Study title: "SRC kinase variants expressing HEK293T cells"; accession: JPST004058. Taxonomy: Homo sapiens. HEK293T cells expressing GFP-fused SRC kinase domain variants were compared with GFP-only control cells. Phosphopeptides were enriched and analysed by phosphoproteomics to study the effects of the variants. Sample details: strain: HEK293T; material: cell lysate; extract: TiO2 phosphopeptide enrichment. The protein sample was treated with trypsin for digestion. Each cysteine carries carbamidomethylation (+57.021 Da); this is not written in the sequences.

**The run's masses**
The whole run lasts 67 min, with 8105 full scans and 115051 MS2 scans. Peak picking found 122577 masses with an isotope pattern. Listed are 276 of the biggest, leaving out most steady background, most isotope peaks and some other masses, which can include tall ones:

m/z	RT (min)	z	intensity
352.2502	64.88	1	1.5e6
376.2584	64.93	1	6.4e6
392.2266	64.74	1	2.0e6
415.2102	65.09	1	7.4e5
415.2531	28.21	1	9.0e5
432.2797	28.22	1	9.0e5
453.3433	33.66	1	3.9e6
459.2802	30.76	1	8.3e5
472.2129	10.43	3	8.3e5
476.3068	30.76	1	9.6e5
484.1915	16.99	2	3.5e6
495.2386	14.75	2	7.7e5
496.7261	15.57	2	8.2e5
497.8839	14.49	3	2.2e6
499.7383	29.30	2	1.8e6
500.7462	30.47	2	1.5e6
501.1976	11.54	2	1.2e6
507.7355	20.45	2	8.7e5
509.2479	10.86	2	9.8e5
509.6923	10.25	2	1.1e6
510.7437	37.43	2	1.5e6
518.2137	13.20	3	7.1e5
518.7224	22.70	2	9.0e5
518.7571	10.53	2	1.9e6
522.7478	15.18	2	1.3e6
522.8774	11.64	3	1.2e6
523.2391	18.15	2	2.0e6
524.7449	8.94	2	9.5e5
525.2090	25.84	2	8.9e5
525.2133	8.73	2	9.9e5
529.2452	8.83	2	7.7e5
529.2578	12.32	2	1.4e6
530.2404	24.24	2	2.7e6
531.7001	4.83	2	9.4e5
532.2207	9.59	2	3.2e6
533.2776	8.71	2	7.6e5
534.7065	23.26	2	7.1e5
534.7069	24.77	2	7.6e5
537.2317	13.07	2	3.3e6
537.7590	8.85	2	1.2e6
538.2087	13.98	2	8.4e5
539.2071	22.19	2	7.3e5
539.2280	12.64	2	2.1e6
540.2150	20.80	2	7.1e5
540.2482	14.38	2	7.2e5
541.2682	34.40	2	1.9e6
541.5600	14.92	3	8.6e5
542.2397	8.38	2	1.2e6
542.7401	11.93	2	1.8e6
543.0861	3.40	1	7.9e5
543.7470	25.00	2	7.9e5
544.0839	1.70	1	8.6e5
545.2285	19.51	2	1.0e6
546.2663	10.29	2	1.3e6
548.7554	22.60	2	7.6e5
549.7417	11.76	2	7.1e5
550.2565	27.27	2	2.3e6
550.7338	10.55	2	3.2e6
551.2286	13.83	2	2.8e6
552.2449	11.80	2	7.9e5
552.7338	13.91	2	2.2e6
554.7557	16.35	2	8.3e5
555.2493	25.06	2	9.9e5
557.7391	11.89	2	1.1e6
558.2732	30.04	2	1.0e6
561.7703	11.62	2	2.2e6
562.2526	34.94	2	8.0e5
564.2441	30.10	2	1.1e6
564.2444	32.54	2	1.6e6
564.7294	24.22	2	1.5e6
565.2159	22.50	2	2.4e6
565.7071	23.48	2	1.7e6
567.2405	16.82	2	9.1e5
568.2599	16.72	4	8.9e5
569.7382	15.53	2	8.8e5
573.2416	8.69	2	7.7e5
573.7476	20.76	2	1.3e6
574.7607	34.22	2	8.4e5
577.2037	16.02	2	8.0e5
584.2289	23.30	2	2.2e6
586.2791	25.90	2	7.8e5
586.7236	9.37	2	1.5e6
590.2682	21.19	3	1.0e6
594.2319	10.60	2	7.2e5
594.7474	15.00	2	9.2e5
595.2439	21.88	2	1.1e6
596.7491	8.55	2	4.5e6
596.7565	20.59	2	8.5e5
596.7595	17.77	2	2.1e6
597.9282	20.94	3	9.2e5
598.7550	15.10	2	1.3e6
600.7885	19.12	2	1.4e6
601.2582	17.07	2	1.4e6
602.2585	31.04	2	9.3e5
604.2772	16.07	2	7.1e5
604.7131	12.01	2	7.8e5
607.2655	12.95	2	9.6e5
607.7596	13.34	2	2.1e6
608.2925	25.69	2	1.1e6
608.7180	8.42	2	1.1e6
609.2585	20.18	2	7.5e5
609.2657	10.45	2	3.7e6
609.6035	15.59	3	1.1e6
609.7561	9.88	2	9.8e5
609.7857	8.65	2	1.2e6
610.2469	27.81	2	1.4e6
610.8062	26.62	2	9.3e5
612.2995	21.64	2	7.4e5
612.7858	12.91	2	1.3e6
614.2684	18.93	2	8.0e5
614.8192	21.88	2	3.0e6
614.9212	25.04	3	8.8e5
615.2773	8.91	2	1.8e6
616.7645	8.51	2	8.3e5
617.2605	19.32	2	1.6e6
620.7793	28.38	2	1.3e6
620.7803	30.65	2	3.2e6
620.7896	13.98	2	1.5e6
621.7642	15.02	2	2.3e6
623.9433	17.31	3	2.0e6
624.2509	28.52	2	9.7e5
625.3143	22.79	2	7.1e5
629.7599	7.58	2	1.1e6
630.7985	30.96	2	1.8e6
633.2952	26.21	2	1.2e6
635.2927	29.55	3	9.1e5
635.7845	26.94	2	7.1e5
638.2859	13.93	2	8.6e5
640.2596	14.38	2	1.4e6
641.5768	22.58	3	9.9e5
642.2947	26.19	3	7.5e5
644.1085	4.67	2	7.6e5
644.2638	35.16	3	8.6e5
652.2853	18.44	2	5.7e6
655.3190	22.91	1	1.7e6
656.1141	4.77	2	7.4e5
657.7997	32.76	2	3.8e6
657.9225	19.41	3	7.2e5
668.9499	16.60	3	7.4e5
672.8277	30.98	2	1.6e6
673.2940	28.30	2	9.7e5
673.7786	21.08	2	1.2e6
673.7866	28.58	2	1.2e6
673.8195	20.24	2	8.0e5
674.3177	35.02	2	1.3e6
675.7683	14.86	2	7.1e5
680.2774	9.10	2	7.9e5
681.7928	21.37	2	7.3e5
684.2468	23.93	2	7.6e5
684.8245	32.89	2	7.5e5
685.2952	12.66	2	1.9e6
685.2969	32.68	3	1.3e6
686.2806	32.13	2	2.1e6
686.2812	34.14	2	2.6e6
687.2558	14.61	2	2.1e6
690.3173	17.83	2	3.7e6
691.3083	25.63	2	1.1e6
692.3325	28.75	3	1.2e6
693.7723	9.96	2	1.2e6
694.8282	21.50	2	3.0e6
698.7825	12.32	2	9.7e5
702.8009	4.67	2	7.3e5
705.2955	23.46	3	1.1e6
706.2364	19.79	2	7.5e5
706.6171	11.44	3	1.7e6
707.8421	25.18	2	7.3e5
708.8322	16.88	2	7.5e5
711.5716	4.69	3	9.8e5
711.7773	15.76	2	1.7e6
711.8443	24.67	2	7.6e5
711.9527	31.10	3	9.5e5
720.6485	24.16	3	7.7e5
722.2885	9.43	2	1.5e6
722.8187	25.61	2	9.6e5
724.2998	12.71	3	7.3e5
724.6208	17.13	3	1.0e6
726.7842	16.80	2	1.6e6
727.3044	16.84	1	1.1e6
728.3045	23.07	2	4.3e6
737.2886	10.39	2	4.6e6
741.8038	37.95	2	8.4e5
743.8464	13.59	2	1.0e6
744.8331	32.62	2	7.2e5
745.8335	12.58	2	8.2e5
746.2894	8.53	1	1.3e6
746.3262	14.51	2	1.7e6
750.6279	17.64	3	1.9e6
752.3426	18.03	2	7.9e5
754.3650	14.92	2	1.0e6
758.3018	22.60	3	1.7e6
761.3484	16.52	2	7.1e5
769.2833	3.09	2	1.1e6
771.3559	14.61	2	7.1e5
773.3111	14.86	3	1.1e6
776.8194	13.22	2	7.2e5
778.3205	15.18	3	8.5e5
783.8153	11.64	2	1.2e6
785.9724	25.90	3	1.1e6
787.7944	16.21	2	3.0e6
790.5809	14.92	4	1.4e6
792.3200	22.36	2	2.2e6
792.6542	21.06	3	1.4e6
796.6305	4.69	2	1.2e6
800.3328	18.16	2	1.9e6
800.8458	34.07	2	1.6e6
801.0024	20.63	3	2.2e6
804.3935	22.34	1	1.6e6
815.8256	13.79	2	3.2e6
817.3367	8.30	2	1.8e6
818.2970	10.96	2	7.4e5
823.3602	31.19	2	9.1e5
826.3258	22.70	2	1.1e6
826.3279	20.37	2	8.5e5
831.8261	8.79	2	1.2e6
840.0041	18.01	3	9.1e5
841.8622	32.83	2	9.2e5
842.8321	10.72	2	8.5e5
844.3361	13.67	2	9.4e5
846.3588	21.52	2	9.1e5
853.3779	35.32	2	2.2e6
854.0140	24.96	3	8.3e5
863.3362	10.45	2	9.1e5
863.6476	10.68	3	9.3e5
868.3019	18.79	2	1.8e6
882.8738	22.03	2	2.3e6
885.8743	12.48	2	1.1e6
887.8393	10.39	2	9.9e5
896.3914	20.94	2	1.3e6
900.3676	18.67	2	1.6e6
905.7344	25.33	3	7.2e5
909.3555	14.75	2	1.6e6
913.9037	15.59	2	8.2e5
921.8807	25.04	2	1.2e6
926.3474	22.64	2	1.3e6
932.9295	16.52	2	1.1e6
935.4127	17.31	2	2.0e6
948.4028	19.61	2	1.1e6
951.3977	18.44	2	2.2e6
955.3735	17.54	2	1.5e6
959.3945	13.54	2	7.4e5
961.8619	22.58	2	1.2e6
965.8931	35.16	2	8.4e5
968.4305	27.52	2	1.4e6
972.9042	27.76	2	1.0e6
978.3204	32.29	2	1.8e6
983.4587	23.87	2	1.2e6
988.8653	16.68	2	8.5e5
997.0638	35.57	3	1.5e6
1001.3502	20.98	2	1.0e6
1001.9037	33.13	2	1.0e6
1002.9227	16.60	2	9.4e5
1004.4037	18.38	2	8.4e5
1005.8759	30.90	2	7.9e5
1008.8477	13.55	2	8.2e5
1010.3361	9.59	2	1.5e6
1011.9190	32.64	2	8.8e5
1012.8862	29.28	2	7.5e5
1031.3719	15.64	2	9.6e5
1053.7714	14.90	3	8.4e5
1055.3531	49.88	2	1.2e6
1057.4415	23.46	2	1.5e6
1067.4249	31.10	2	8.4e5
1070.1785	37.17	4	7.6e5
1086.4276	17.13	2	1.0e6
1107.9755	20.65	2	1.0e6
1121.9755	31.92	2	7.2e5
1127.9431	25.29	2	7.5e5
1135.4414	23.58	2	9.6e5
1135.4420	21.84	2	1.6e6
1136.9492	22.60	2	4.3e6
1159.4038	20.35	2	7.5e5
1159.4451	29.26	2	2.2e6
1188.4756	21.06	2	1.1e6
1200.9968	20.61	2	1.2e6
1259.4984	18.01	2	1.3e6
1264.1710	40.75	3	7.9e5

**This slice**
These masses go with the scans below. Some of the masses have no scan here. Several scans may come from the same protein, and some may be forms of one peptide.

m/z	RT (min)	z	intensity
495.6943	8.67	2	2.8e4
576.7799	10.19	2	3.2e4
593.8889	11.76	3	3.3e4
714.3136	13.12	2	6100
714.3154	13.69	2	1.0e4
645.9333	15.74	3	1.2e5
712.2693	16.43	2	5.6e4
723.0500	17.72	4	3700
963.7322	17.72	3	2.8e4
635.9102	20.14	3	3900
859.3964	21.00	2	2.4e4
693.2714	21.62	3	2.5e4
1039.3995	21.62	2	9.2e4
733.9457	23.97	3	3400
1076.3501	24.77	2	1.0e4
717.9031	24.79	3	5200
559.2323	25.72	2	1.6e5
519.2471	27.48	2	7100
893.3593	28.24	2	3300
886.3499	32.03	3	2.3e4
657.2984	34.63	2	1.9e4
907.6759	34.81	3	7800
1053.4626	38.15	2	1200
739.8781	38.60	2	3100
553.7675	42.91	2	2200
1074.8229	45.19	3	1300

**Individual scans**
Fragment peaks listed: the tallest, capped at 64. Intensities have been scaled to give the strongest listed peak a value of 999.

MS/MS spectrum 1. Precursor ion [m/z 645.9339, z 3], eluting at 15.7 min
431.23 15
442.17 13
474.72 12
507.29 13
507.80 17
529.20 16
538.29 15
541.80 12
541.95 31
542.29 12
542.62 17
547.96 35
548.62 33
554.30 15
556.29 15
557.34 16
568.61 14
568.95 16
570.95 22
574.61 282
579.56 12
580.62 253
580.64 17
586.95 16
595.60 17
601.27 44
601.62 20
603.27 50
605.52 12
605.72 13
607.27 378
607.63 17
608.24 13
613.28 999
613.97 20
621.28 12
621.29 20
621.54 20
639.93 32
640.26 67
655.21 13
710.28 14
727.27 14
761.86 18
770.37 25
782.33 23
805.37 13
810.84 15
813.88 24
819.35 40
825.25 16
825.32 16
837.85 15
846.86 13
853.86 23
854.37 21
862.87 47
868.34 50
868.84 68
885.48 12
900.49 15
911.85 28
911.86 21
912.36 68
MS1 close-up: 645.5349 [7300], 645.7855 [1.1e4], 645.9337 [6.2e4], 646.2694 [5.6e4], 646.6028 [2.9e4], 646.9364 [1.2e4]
Potential peptides:
1) LSSLRAS(ph)TSKS(ph)ESS(ph)QK: 35%
2) LSSLRASTS(ph)KS(ph)ESS(ph)QK: 20%
3) LSSLRAST(ph)SKS(ph)ESS(ph)QK: 10%
4) LSSLRAS(ph)TSKS(ph)ES(ph)SQK: 10%
From: Small ribosomal subunit protein eS6 (RPS6, P62753), if the peptide is right
Peak identities (top candidate):
| m/z | ion |
|---|---|
| 613.28 | precursor-H3PO4 3+ |
| 868.84 | y_14 2+ iso1 |
| 640.26 | precursor-NH3 3+ |
| 868.34 | y_14 2+ |
| 862.87 | y_15-H3PO4 2+ |
| 819.35 | y_14-H3PO4 2+ |
| 639.93 | precursor-H2O 3+ |
| 911.85 | y_15 2+ |
| 782.33 | b_14-H3PO4 2+ |
| 825.25 | y_6 |
| 529.20 | y_4 |
| 557.34 | b_5 |
| 431.23 | y_4-H3PO4 |
| 556.29 | b_10 2+ |
| 727.27 | y_6-H3PO4 |
| 605.72 | y_10-H3PO4 2+ |
| 442.17 | y_3 |
| 507.29 | b_10-H3PO4 2+ |
| 608.24 | y_15 3+ |
| 885.48 | b_9-H3PO4 |

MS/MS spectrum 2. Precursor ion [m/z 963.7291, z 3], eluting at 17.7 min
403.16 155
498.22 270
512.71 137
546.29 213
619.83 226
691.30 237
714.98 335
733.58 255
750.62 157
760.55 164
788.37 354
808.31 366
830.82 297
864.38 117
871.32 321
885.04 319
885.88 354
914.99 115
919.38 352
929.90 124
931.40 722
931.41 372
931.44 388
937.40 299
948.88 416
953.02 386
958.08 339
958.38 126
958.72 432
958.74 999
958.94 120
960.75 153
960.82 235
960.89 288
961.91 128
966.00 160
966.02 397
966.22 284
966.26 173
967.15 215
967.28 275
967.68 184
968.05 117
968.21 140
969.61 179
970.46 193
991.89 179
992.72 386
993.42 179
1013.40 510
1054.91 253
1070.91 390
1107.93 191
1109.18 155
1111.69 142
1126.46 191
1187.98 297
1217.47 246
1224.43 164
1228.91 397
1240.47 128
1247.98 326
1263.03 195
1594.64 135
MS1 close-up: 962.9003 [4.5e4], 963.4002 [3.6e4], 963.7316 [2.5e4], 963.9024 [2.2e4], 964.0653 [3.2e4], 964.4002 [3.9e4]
Potential peptides:
1) LDGQTPHDERQDS(ph)INAY(ph)NEPNSTK: 90%
From: SWI/SNF-related matrix-associated actin-dependent regulator of chromatin subfamily A member 5 (SMARCA5, O60264)
Peak identities:
| m/z | ion |
|---|---|
| 1013.40 | y_16 2+ |
| 948.88 | y_15 2+ |
| 1070.91 | y_17 2+ |
| 1187.98 | y_19 2+ |
| 498.22 | b_5-NH3 |
| 1217.47 | y_10 |
| 546.29 | y_5 |
| 1107.93 | b_18 2+ |
| 993.42 | b_9 |
| 864.38 | b_8 |

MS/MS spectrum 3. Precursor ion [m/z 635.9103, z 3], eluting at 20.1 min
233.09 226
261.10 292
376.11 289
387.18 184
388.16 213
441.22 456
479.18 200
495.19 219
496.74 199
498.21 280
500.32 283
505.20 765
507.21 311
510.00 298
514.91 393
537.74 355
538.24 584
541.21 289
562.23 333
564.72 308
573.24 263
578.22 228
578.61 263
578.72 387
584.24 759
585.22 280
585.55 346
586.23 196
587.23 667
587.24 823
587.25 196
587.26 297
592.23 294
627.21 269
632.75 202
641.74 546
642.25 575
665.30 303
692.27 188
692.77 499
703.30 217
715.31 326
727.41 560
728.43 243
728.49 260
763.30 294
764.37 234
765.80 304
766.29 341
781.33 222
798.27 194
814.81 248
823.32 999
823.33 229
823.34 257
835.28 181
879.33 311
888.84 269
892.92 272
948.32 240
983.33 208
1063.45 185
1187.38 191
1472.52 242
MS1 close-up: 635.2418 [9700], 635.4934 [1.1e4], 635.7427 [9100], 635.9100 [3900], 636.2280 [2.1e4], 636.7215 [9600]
Potential peptides:
1) MEDFTDSAY(ph)TSHEHR: 98%
From: Alpha-catulin (CTNNAL1, Q9UBT7)
Peak identities:
| m/z | ion |
|---|---|
| 823.32 | y_13 2+ |
| 505.20 | y_7 2+ |
| 584.24 | y_9 2+ |
| 641.74 | y_10 2+ |
| 441.22 | y_3 |
| 879.33 | b_8-H2O |
| 765.80 | y_12 2+ |
| 665.30 | y_5 |
| 376.11 | b_3 |
| 814.81 | y_13-NH3 2+ |
| 233.09 | a_2 |
| 632.75 | y_10-H2O 2+ |
| 479.18 | internal DFTD |
| 692.27 | y_11 2+ |

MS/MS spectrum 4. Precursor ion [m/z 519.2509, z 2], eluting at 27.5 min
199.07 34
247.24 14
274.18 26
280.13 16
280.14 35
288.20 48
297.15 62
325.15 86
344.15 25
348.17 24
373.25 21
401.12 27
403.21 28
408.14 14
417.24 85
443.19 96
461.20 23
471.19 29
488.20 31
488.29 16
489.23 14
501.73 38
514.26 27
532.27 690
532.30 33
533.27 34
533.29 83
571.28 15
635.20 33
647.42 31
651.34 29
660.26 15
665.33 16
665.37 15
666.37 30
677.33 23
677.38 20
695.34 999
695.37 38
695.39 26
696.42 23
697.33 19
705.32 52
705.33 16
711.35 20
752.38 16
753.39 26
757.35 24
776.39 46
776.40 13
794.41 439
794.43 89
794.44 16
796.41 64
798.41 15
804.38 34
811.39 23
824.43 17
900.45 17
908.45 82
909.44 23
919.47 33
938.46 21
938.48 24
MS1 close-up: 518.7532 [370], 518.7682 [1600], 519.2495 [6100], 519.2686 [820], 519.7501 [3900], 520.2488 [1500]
Potential peptides:
1) ENVYDELR: 99%
From: SWI/SNF-related matrix-associated actin-dependent regulator of chromatin subfamily A member 5 (SMARCA5, O60264)
Peak identities:
| m/z | ion |
|---|---|
| 695.34 | y_5 |
| 532.27 | y_4 |
| 794.41 | y_6 |
| 325.15 | b_3-H2O |
| 417.24 | y_3 |
| 908.45 | y_7 |
| 288.20 | y_2 |
| 776.39 | y_6-H2O |
| 514.26 | y_4-H2O |
| 348.17 | y_5 2+ |
| 677.33 | y_5-H2O |

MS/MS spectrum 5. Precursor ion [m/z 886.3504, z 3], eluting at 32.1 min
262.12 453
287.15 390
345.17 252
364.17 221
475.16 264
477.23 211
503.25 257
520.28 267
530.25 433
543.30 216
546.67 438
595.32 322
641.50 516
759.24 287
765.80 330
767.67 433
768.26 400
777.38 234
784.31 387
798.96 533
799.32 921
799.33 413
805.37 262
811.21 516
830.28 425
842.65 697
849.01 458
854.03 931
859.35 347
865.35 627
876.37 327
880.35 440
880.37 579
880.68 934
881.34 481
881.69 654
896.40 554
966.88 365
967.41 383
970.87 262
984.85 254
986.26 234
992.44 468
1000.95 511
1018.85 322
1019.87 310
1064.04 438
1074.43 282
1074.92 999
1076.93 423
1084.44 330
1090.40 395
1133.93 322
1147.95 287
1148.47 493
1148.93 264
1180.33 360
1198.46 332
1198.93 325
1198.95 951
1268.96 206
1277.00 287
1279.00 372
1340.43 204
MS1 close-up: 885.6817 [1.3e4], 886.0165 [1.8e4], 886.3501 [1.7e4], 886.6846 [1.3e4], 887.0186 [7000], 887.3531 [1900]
Potential peptides:
1) NFTM(ox)DTESSVY(ph)NFEGEDYREK: 75%
2) NFTM(ox)DTESS(ph)VYNFEGEDYREK: 5%
From: SWI/SNF-related matrix-associated actin-dependent regulator of chromatin subfamily A member 5 (SMARCA5, O60264)
Peak identities (top candidate):
| m/z | ion |
|---|---|
| 880.68 | precursor-NH3 3+ |
| 896.40 | y_7 |
| 262.12 | b_2 |
| 880.35 | precursor-H2O 3+ |
| 1198.46 | y_19 2+ |
| 595.32 | y_4 |
| 1147.95 | y_18 2+ |
| 1074.43 | y_17 2+ |

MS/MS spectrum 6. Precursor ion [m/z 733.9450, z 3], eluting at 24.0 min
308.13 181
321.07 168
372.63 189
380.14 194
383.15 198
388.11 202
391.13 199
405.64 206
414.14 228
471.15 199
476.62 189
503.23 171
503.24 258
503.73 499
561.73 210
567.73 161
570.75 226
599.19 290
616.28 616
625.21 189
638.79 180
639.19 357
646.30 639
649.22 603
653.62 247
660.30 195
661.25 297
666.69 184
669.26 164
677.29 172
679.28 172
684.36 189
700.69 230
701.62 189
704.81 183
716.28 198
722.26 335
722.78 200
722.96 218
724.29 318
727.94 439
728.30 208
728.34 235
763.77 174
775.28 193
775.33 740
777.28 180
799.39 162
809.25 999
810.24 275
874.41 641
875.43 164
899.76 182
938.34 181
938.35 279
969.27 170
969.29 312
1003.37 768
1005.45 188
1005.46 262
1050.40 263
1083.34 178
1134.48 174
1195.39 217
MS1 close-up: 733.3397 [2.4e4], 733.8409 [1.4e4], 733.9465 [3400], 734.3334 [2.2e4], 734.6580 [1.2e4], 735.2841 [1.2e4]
Potential peptides:
1) GHMCYCCPEMVEY(ph)QKK: 99%
From: Pogo transposable element with ZNF domain (POGZ, Q7Z3K3)
Peak identities:
| m/z | ion |
|---|---|
| 809.25 | b_6 |
| 1003.37 | y_14 2+ |
| 775.33 | y_5 |
| 874.41 | y_6 |
| 646.30 | y_4 |
| 616.28 | y_9 2+ |
| 649.22 | b_5 |
| 727.94 | precursor-H2O 3+ |
| 969.29 | b_7 |
| 1195.39 | b_9 |
| 1005.45 | y_7 |
| 1134.48 | y_8 |
| 503.23 | y_7 2+ |

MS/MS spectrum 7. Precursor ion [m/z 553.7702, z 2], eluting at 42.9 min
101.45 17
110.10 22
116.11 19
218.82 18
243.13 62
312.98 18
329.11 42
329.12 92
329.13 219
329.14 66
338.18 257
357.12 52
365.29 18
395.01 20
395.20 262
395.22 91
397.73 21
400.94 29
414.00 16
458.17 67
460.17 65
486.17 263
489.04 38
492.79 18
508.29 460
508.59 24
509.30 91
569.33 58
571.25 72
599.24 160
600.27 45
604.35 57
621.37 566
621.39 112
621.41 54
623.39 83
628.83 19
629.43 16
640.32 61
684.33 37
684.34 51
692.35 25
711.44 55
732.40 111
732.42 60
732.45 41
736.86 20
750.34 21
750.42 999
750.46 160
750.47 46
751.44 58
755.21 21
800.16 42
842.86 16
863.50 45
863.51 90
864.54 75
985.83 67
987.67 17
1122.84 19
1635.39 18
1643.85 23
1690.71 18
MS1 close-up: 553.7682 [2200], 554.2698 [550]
Potential peptides:
1) Y(ph)LELLGYR: 99%
From: Protein transport protein Sec31A (SEC31A, O94979)
Peak identities:
| m/z | ion |
|---|---|
| 750.42 | y_6 |
| 621.37 | y_5 |
| 508.29 | y_4 |
| 486.17 | b_3 |
| 395.20 | y_3 |
| 338.18 | y_2 |
| 329.13 | a_2 |
| 599.24 | b_4 |
| 732.40 | y_6-H2O |
| 571.25 | a_4 |
| 458.17 | a_3 |
| 604.35 | y_5-NH3 |
| 357.12 | b_2 |
| 863.50 | y_7 |

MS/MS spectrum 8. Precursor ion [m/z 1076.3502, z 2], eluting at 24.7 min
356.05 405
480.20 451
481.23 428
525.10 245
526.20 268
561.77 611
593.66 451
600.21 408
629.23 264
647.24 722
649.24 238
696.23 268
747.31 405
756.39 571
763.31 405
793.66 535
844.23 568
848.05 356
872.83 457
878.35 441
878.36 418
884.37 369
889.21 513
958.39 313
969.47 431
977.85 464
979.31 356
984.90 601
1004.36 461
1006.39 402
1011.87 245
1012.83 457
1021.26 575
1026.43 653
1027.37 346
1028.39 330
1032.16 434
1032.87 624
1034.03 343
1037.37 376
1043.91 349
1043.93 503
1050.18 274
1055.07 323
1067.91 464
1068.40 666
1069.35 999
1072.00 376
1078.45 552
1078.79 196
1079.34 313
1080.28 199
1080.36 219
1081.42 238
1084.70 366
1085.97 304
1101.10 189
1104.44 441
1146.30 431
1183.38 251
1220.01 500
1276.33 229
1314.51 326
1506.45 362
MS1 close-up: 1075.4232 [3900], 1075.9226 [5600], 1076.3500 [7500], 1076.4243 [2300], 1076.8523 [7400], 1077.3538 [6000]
Potential peptides:
1) GHMCY(ph)CCPEMVEY(ph)QK: 90%
From: Pogo transposable element with ZNF domain (POGZ, Q7Z3K3)
Peak identities:
| m/z | ion |
|---|---|
| 647.24 | y_4 |
| 889.21 | b_6 |
| 1146.30 | b_8 |
| 1006.39 | y_7 |
| 979.31 | y_13 2+ |
| 1027.37 | precursor-H3PO4 2+ |
| 629.23 | y_4-H2O |

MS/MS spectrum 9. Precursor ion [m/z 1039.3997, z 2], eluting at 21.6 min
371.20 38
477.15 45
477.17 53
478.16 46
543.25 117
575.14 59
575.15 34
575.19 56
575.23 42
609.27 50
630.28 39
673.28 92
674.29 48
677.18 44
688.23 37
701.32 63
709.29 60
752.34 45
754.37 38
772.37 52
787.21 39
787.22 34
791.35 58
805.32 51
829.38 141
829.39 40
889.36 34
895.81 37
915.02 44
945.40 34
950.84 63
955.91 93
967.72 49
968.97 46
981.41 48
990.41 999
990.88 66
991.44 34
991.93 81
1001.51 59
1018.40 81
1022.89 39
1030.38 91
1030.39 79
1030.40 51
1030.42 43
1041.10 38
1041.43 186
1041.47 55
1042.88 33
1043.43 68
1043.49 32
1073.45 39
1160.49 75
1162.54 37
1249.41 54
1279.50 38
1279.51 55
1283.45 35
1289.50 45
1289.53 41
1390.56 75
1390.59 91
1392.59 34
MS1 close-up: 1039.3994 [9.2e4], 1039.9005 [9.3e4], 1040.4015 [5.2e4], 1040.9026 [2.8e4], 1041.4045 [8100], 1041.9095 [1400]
Potential peptides:
1) S(ph)YEDLTESEDGAASGDSHK: 95%
From: Vacuolar fusion protein MON1 homolog A (MON1A, Q86VX9)
Peak identities:
| m/z | ion |
|---|---|
| 990.41 | precursor-H3PO4 2+ |
| 829.38 | y_9 |
| 543.25 | y_5 |
| 955.91 | y_18 2+ |
| 1030.39 | precursor-H2O 2+ |
| 1160.49 | y_12 |
| 1390.56 | y_14 |
| 701.32 | y_7 |
| 575.14 | b_4 |
| 1249.41 | b_10 |
| 477.17 | b_4-H3PO4 |
| 772.37 | y_8 |
| 752.34 | y_15 2+ |
| 1289.53 | y_13 |
| 1073.45 | y_11 |
| 630.28 | y_6 |
| 371.20 | y_3 |
| 1279.50 | b_12-H3PO4 |
| 688.23 | b_5 |

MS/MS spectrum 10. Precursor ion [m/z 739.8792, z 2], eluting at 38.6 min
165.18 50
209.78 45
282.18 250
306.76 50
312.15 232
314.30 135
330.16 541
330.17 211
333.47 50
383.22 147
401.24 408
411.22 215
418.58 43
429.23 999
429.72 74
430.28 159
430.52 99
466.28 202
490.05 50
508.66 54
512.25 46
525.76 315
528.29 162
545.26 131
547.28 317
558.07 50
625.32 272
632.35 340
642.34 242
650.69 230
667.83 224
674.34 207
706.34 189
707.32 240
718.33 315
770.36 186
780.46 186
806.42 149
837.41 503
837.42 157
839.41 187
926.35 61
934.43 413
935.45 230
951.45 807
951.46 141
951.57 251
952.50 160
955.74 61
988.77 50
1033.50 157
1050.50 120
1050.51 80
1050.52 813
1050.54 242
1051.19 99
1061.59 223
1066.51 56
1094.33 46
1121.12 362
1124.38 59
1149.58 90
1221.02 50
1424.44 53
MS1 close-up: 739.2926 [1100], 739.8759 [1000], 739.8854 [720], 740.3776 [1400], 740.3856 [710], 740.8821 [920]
Potential peptides:
1) ESLVVNYEDLAAR: 99%
From: DNA replication licensing factor MCM2 (MCM2, P49736)
Peak identities:
| m/z | ion |
|---|---|
| 429.23 | b_4 |
| 1050.52 | y_9 |
| 951.45 | y_8 |
| 837.41 | y_7 |
| 934.43 | y_8-NH3 |
| 401.24 | a_4 |
| 525.76 | y_9 2+ |
| 625.32 | b_6-NH3 |
| 642.34 | b_6 |
| 312.15 | b_3-H2O |
| 411.22 | b_4-H2O |
| 330.17 | b_3 |
| 674.34 | y_6 |
| 528.29 | b_5 |
| 430.28 | y_4 |
| 1033.50 | y_9-NH3 |
| 1149.58 | y_10 |

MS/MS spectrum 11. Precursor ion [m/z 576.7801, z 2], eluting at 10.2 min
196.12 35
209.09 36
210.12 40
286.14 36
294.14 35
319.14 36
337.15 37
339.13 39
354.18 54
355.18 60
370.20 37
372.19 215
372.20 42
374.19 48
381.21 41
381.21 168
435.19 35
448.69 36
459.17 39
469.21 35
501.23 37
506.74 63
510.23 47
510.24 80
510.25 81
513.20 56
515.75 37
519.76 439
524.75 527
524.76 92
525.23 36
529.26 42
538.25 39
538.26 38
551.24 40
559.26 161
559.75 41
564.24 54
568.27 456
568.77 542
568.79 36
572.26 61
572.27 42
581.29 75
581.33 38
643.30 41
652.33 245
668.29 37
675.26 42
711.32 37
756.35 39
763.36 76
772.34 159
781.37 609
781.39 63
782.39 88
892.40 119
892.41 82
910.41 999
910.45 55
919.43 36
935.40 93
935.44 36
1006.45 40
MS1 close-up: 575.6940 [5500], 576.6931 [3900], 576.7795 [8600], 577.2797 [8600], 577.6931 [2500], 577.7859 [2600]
Potential peptides:
1) NKEEAAEYAK: 99%
From: Small ribosomal subunit protein eS6 (RPS6, P62753)
Peak identities:
| m/z | ion |
|---|---|
| 910.41 | y_8 |
| 781.37 | y_7 |
| 568.77 | precursor-NH3 2+ iso1 |
| 568.27 | precursor-NH3 2+ |
| 519.76 | y_9 2+ |
| 652.33 | y_6 |
| 372.19 | b_3 |
| 381.21 | y_3 |
| 772.34 | b_7 |
| 935.40 | b_8 |
| 892.41 | y_8-H2O |
| 510.25 | y_4 |
| 763.36 | y_7-H2O |
| 581.29 | y_5 |
| 354.18 | b_3-H2O |
| 572.27 | b_5 |
| 643.30 | b_6 |
| 1006.45 | b_9 |
| 501.23 | b_4 |

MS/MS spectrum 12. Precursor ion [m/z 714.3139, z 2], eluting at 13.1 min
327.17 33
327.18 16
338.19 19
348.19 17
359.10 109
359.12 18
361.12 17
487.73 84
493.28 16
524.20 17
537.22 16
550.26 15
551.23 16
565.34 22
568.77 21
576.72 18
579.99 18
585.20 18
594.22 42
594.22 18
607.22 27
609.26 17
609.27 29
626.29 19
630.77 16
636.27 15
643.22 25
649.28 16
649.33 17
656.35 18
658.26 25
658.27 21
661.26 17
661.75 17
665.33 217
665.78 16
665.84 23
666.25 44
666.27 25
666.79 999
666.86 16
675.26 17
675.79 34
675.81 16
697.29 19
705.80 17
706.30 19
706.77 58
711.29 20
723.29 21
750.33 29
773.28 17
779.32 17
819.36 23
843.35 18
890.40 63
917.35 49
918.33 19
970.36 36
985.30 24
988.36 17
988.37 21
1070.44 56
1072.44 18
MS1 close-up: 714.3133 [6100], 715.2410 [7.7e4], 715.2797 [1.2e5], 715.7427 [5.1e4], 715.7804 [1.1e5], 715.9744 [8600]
Potential peptides:
1) PAASIAS(ph)GGSNSSNK: 50%
2) PAASIASGGS(ph)NSSNK: 15%
3) PAASIASGGSNS(ph)SNK: 15%
From: SWI/SNF-related matrix-associated actin-dependent regulator of chromatin subfamily A member 5 (SMARCA5, O60264)
Peak identities (top candidate):
| m/z | ion |
|---|---|
| 665.33 | precursor-H3PO4 2+ |
| 890.40 | y_10-H3PO4 |
| 917.35 | y_9 |
| 970.36 | y_10-H2O |
| 327.17 | b_4 |
| 750.33 | y_8 |
| 819.36 | y_9-H3PO4 |
| 988.37 | y_10 |
| 706.30 | precursor-NH3 2+ iso1 |
| 348.19 | y_3 |
| 705.80 | precursor-NH3 2+ |
| 551.23 | y_11 2+ |
| 665.78 | y_14 2+ |
| 493.28 | b_6-H2O |

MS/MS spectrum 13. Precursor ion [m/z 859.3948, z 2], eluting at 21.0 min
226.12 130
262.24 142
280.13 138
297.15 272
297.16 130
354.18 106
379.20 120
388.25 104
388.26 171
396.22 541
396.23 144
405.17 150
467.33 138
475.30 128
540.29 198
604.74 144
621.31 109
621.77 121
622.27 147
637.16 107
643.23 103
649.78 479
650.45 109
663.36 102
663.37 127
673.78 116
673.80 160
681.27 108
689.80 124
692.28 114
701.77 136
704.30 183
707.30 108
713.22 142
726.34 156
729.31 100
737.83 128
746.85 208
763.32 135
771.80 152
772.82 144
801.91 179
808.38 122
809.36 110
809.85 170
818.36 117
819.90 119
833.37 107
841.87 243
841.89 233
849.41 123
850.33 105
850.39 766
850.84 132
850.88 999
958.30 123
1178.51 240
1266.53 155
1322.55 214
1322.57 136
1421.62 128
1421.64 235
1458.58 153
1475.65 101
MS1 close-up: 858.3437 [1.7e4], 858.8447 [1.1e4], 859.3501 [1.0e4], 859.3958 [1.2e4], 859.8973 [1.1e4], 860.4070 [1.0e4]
Potential peptides:
1) PQAVGSSNY(ph)ASTSAGLK: 40%
From: BRISC complex subunit Abraxas 2 (ABRAXAS2, Q15018), if the peptide is right
Peak identities:
| m/z | ion |
|---|---|
| 850.88 | precursor-NH3 2+ |
| 850.39 | precursor-H2O 2+ |
| 396.22 | b_4 |
| 1178.51 | y_11 |
| 1421.64 | y_14 |
| 1322.55 | y_13 |
| 746.85 | y_15 2+ |
| 540.29 | b_6 |
| 1458.58 | b_15 |
| 280.13 | b_3-NH3 |
| 226.12 | b_2 |
| 297.16 | b_3 |
| 737.83 | y_15-H2O 2+ |
| 663.37 | y_7 |
| 379.20 | b_4-NH3 |
| 388.25 | y_4 |
| 1475.65 | y_15-NH3 |

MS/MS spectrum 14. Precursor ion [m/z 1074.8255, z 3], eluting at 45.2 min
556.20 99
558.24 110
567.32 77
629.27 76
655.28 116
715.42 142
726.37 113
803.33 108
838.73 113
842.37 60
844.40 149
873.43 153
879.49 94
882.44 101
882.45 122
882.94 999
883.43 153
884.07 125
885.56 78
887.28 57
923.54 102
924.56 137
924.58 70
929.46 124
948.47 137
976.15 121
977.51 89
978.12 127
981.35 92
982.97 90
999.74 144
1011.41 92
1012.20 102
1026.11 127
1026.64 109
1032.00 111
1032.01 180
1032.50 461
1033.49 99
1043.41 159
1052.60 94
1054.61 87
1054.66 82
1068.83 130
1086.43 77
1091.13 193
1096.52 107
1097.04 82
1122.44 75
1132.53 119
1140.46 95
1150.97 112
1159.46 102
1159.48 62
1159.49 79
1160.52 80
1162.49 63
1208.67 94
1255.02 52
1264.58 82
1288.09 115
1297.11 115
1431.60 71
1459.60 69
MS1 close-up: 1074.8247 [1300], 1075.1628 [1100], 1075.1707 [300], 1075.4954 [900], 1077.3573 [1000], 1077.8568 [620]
Potential peptides:
1) EEEGLAN(deam)GSAAEPAMPNTY(ph)GVEPLPQEVLK at M+1: 50%
2) EEEGLANGSAAEPAMPN(deam)TY(ph)GVEPLPQEVLK at M+1: 15%
From: DNA replication licensing factor MCM2 (MCM2, P49736), if the peptide is right
Peak identities (top candidate):
| m/z | ion |
|---|---|
| 1032.50 | y_18 2+ iso1 |
| 873.43 | y_15-H2O 2+ |
| 1068.83 | precursor-NH3 3+ |
| 1288.09 | y_24-H2O 2+ |
| 1297.11 | y_24 2+ |
| 726.37 | y_12 2+ |
| 1032.00 | y_18 2+ |
| 558.24 | b_5 |
| 1096.52 | y_19 2+ |
| 923.54 | y_8 |
| 882.44 | y_15 2+ |
| 1052.60 | y_9 |
| 1208.67 | y_11 |
| 567.32 | y_10-H2O 2+ |
| 629.27 | b_6 |
| 1159.48 | b_12 |

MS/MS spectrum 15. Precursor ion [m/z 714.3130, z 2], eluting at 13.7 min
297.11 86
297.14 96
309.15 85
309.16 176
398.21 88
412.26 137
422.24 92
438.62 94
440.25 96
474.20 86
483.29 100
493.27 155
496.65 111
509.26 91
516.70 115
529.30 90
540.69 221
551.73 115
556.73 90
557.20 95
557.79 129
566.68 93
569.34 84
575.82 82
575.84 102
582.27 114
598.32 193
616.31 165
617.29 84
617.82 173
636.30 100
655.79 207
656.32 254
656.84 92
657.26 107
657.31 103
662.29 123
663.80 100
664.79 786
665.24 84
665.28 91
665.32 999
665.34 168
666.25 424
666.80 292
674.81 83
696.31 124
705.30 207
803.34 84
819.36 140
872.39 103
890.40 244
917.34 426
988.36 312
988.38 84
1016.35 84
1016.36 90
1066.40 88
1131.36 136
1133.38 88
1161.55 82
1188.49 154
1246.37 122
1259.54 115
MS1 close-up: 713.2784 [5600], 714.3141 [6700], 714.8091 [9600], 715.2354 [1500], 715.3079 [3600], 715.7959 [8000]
Potential peptides:
1) PAASIASGGSNSS(ph)NK: 25%
2) PAASIASGGSNS(ph)SNK: 25%
3) PAASIASGGS(ph)NSSNK: 20%
4) PAASIAS(ph)GGSNSSNK: 15%
From: SWI/SNF-related matrix-associated actin-dependent regulator of chromatin subfamily A member 5 (SMARCA5, O60264)
Peak identities (top candidate):
| m/z | ion |
|---|---|
| 665.32 | precursor-H3PO4 2+ |
| 917.34 | y_9 |
| 890.40 | y_10-H3PO4 |
| 705.30 | precursor-H2O 2+ |
| 598.32 | b_7 |
| 309.16 | b_4-H2O |
| 493.27 | b_6-H2O |
| 1188.49 | y_12 |
| 819.36 | y_9-H3PO4 |
| 412.26 | a_5 |
| 1259.54 | y_13 |
| 440.25 | b_5 |
| 422.24 | b_5-H2O |
| 988.38 | y_10 |
| 1161.55 | y_13-H3PO4 |

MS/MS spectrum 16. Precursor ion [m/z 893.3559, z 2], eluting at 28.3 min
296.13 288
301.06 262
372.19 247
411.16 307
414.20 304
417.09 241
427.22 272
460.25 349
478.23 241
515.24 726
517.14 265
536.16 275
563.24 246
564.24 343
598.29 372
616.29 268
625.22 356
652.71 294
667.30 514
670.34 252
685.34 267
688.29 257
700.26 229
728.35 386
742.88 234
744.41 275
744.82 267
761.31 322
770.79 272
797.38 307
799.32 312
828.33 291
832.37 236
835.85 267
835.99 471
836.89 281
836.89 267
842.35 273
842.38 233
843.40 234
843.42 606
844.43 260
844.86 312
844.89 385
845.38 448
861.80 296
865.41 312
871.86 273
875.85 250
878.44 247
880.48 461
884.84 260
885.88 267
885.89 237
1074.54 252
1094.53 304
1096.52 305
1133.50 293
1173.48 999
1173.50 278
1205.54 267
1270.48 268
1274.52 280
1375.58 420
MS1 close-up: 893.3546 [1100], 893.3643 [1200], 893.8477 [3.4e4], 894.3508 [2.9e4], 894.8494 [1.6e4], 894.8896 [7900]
Potential peptides:
1) GY(ph)DFESETDTETIAK: 50%
2) GYDFES(ph)ETDTETIAK: 5%
From: Glutamine--fructose-6-phosphate aminotransferase [isomerizing] 1 (GFPT1, Q06210), if the peptide is right
Peak identities (top candidate):
| m/z | ion |
|---|---|
| 1094.53 | y_10 |
| 1205.54 | y_11-H2O |
| 301.06 | b_2 |
| 884.84 | precursor-NH3 2+ |
| 878.44 | y_8 |

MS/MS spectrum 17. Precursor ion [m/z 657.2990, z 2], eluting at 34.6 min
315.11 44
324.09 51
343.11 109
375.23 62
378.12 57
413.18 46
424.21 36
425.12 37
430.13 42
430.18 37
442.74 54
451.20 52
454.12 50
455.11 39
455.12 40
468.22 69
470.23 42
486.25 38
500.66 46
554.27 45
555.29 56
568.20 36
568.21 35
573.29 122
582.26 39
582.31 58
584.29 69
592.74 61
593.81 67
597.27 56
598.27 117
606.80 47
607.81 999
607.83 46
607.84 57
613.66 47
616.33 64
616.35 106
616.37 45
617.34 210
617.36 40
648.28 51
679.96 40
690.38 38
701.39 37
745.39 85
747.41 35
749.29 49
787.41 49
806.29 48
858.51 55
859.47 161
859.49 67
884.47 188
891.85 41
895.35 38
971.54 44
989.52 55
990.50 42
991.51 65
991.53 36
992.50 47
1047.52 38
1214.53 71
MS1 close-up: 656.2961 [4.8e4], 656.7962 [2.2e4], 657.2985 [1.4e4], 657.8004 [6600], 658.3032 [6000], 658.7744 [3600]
Potential peptides:
1) VY(ph)SPPEWISR: 90%
From: Serine/threonine-protein kinase pim-2 (PIM2, Q9P1W9)
Peak identities:
| m/z | ion |
|---|---|
| 884.47 | y_7 |
| 343.11 | b_2 |
| 1214.53 | y_9 |
| 375.23 | y_3 |
| 442.74 | y_7 2+ |
| 648.28 | precursor-H2O 2+ |
| 787.41 | y_6 |
| 315.11 | a_2 |
| 430.13 | b_3 |
| 486.25 | y_8 2+ |

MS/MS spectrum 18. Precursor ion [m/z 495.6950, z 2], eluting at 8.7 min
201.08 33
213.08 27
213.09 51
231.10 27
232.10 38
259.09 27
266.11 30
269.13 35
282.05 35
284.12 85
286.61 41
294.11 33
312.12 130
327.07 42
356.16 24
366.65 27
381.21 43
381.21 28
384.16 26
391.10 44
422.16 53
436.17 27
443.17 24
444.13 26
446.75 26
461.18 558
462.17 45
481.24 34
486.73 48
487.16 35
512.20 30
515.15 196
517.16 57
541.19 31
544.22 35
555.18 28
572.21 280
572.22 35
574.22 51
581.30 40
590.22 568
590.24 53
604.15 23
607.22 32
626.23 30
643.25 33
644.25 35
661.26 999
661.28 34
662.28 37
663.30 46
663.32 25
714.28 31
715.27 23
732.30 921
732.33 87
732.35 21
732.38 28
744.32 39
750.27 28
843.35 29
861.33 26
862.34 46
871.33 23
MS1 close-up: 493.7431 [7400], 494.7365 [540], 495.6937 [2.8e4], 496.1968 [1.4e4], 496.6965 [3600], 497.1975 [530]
Potential peptides:
1) EEAAEY(ph)AK: 99%
From: Small ribosomal subunit protein eS6 (RPS6, P62753)
Peak identities:
| m/z | ion |
|---|---|
| 661.26 | y_5 |
| 732.30 | y_6 |
| 590.22 | y_4 |
| 461.18 | y_3 |
| 572.21 | y_4-H2O |
| 515.15 | internal AAEY(ph) |
| 312.12 | b_3-H2O |
| 422.16 | y_7-H2O 2+ |
| 286.61 | y_4-H2O 2+ |
| 643.25 | y_5-H2O |
| 714.28 | y_6-H2O |
| 512.20 | b_5-H2O |
| 366.65 | y_6 2+ |
| 259.09 | b_2 |
| 231.10 | a_2 |
| 861.33 | y_7 |
| 443.17 | y_3-H2O |
| 715.27 | y_6-NH3 |

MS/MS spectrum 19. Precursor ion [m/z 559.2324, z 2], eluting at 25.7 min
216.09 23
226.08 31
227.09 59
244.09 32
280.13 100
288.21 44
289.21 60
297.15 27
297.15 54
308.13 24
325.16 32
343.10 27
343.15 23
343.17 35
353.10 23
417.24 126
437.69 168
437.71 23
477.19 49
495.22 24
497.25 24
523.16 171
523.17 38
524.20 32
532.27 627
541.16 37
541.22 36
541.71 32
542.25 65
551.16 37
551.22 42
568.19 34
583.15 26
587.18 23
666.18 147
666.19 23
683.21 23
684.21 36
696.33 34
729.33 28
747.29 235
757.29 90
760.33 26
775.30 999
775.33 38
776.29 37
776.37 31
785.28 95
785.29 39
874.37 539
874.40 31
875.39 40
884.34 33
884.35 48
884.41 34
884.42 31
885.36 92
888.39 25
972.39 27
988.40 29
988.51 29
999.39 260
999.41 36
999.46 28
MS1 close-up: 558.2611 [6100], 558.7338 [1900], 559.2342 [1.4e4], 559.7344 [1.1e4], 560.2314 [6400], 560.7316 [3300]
Relative to scan 4, the neutral mass is about 79.96 Da heavier. Recurring here: scan 4's y_3 and y_4. Moved by the same mass: that scan's y_5 to 775.30, y_6 to 874.37, y_7 to 988.40.
Potential peptides:
1) ENVY(ph)DELR: 99%
From: SWI/SNF-related matrix-associated actin-dependent regulator of chromatin subfamily A member 5 (SMARCA5, O60264)
Peak identities:
| m/z | ion |
|---|---|
| 775.30 | y_5 |
| 532.27 | y_4 |
| 874.37 | y_6 |
| 437.69 | y_6 2+ |
| 417.24 | y_3 |
| 757.29 | y_5-H2O |
| 568.19 | b_4-H2O |
| 244.09 | b_2 |
| 226.08 | b_2-H2O |
| 988.40 | y_7 |
| 216.09 | a_2 |
| 587.18 | internal VY(ph)DE |
| 683.21 | b_5-H2O |

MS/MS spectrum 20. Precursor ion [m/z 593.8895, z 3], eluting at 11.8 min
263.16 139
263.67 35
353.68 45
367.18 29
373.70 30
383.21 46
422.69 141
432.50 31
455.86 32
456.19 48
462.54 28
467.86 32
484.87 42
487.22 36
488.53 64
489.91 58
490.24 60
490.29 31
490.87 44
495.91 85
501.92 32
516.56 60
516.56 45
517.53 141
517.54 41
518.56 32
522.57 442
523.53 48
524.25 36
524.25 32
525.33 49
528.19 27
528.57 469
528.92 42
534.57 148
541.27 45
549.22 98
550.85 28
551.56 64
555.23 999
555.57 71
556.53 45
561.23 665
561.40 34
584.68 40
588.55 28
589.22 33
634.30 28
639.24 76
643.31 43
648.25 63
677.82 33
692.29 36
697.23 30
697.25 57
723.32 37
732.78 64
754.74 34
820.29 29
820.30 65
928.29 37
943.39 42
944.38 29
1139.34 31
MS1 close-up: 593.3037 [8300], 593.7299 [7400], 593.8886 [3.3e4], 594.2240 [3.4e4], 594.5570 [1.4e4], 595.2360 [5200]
Potential peptides:
1) LSGEHS(ph)ESS(ph)T(ph)PRPR: 20%
2) LSGEHS(ph)ES(ph)ST(ph)PRPR: 20%
From: Pogo transposable element with ZNF domain (POGZ, Q7Z3K3), if the peptide is right
Peak identities (top candidate):
| m/z | ion |
|---|---|
| 561.23 | precursor-H3PO4 3+ |
| 263.16 | y_4 2+ |
| 648.25 | y_10-H3PO4 2+ |
| 525.33 | y_4 |
| 353.68 | y_5 2+ |
| 524.25 | b_5 |
| 754.74 | b_12 2+ |
| 697.23 | y_10 2+ |
| 820.29 | b_7 |

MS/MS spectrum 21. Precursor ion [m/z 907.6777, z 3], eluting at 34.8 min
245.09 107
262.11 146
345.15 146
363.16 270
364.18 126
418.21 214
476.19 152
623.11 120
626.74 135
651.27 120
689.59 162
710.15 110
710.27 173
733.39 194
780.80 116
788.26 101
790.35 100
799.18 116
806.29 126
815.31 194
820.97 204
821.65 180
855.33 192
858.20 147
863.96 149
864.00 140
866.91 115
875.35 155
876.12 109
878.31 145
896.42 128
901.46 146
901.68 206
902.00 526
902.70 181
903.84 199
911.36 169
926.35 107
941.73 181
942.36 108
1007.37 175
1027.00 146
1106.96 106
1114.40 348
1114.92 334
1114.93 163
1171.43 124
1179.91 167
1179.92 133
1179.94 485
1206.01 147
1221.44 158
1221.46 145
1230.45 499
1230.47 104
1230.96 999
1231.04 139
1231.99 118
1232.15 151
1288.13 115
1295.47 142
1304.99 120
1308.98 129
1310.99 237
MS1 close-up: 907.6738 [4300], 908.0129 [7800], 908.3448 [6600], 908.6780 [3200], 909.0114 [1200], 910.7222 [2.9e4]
Potential peptides:
1) NFTMDTESSVY(ph)NFEGEDY(ph)REK: 85%
From: SWI/SNF-related matrix-associated actin-dependent regulator of chromatin subfamily A member 5 (SMARCA5, O60264)
Peak identities:
| m/z | ion |
|---|---|
| 1230.96 | y_19 2+ iso1 |
| 902.00 | precursor-NH3 3+ |
| 1230.45 | y_19 2+ |
| 1114.40 | y_17 2+ |
| 363.16 | b_3 |
| 710.27 | b_6 |
| 1221.44 | y_19-H2O 2+ |
| 476.19 | b_4-H2O |
| 345.15 | b_3-H2O |
| 1295.47 | y_20-NH3 2+ |
| 626.74 | y_9 2+ |
| 1179.92 | y_18 2+ |
| 245.09 | b_2-NH3 |
| 926.35 | b_8 |

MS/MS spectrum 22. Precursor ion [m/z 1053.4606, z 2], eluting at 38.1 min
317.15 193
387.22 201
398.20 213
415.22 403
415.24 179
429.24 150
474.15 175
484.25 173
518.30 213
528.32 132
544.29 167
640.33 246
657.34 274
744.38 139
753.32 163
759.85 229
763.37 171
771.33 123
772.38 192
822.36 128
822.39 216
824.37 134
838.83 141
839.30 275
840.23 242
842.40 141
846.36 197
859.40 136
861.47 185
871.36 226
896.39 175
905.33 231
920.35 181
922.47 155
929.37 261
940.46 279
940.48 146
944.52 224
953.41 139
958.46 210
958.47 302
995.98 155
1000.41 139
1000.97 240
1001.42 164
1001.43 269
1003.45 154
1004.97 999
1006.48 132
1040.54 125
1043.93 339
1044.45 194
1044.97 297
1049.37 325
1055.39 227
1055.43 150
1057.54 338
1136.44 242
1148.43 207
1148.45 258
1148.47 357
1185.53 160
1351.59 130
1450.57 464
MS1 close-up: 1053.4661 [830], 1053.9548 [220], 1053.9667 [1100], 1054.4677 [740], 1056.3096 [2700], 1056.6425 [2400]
Potential peptides:
1) ISDVIEDSVVEDYNS(ph)VDK: 85%
2) ISDVIEDSVVEDY(ph)NSVDK: 5%
From: Pogo transposable element with ZNF domain (POGZ, Q7Z3K3)
Peak identities (top candidate):
| m/z | ion |
|---|---|
| 415.22 | b_4 |
| 1057.54 | b_10 |
| 1049.37 | y_8 |
| 958.47 | b_9 |
| 1044.97 | precursor-NH3 2+ |
| 940.46 | b_9-H2O |
| 657.34 | b_6 |
| 1148.45 | y_9 |
| 846.36 | y_14 2+ |
| 1044.45 | precursor-H2O 2+ |
| 772.38 | b_7 |
| 920.35 | y_7 |
| 744.38 | a_7 |
| 953.41 | y_16 2+ |
| 859.40 | b_8 |
| 1351.59 | y_12-H3PO4 |
| 822.36 | y_7-H3PO4 |

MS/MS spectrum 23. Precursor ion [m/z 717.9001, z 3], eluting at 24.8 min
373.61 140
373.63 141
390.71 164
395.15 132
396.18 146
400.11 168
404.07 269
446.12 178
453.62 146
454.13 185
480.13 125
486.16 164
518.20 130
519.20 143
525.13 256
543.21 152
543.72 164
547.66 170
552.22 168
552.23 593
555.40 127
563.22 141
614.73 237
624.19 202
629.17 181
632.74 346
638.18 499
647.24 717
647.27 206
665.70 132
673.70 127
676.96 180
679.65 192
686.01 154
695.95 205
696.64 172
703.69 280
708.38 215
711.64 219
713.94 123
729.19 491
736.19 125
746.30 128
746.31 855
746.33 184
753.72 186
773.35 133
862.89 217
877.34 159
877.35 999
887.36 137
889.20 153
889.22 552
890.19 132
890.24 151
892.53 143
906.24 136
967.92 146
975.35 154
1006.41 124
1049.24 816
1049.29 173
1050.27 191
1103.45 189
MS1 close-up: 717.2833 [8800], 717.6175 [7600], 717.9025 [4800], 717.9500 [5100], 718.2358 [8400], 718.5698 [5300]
Same neutral mass as scan 8, at another charge and at about the same time. Recurring here: that scan's b_6, y_4 and y_7.
Potential peptides:
1) GHMCY(ph)CCPEMVEY(ph)QK: 99%
From: Pogo transposable element with ZNF domain (POGZ, Q7Z3K3)
Peak identities:
| m/z | ion |
|---|---|
| 877.35 | y_6 |
| 746.31 | y_5 |
| 1049.24 | b_7 |
| 647.24 | y_4 |
| 552.23 | y_8 2+ |
| 889.22 | b_6 |
| 638.18 | b_9 2+ |
| 729.19 | b_5 |
| 703.69 | b_10 2+ |
| 404.07 | internal CY(ph) |
| 525.13 | b_7 2+ |
| 1103.45 | y_8 |
| 629.17 | b_9-H2O 2+ |
| 486.16 | b_4 |
| 543.72 | y_8-NH3 2+ |
| 543.21 | y_8-H2O 2+ |
| 518.20 | y_3 |
| 1006.41 | y_7 |

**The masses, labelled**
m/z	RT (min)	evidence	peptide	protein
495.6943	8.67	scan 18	EEAAEY(ph)AK	RPS6
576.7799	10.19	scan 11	NKEEAAEYAK	RPS6
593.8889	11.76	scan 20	LSGEHS(ph)ESS(ph)T(ph)PRPR (only a guess)	POGZ, if the peptide is right
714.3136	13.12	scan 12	PAASIAS(ph)GGSNSSNK (site uncertain)	SMARCA5
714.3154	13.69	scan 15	PAASIASGGSNSS(ph)NK (site uncertain)	SMARCA5
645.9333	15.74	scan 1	LSSLRAS(ph)TSKS(ph)ESS(ph)QK (only a guess)	RPS6, if the peptide is right
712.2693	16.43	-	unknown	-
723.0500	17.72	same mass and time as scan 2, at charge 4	LDGQTPHDERQDS(ph)INAY(ph)NEPNSTK	SMARCA5
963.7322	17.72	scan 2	LDGQTPHDERQDS(ph)INAY(ph)NEPNSTK	SMARCA5
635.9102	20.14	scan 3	MEDFTDSAY(ph)TSHEHR	CTNNAL1
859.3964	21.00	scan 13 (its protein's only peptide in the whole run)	PQAVGSSNY(ph)ASTSAGLK (only a guess)	ABRAXAS2, if the peptide is right (rests on one peptide)
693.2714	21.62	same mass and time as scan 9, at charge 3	S(ph)YEDLTESEDGAASGDSHK	MON1A
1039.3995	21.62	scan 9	S(ph)YEDLTESEDGAASGDSHK	MON1A
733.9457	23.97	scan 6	GHMCYCCPEMVEY(ph)QKK	POGZ
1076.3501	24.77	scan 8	GHMCY(ph)CCPEMVEY(ph)QK	POGZ
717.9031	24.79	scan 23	GHMCY(ph)CCPEMVEY(ph)QK	POGZ
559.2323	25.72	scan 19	ENVY(ph)DELR	SMARCA5
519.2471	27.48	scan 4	ENVYDELR	SMARCA5
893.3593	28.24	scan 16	GY(ph)DFESETDTETIAK (uncertain)	GFPT1, if the peptide is right
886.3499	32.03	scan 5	NFTM(ox)DTESSVY(ph)NFEGEDYREK (site uncertain)	SMARCA5
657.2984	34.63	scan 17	VY(ph)SPPEWISR	PIM2
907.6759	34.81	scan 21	NFTMDTESSVY(ph)NFEGEDY(ph)REK	SMARCA5
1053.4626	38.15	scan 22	ISDVIEDSVVEDYNS(ph)VDK (site uncertain)	POGZ
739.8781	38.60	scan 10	ESLVVNYEDLAAR	MCM2
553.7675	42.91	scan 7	Y(ph)LELLGYR	SEC31A
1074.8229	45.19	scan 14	EEEGLAN(deam)GSAAEPAMPNTY(ph)GVEPLPQEVLK at M+1 (uncertain)	MCM2, if the peptide is right

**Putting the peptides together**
- Scans 2, 4, 5, 12, 15, 19 and 21: 4 peptides of SWI/SNF-related matrix-associated actin-dependent regulator of chromatin subfamily A member 5 (SMARCA5, O60264). These scans cover residues 20-34, 529-552, 702-722 and 967-974 of its 1052 residues.
- Scans 6, 8, 22 and 23: 3 peptides of Pogo transposable element with ZNF domain (POGZ, Q7Z3K3). These scans cover residues 21-38 and 392-407 of its 1410 residues. Scan 20 may belong here too.
- Scans 11 and 18: 2 peptides of Small ribosomal subunit protein eS6 (RPS6, P62753). These scans cover residues 202-211 of its 249 residues. Scan 1 may belong here too.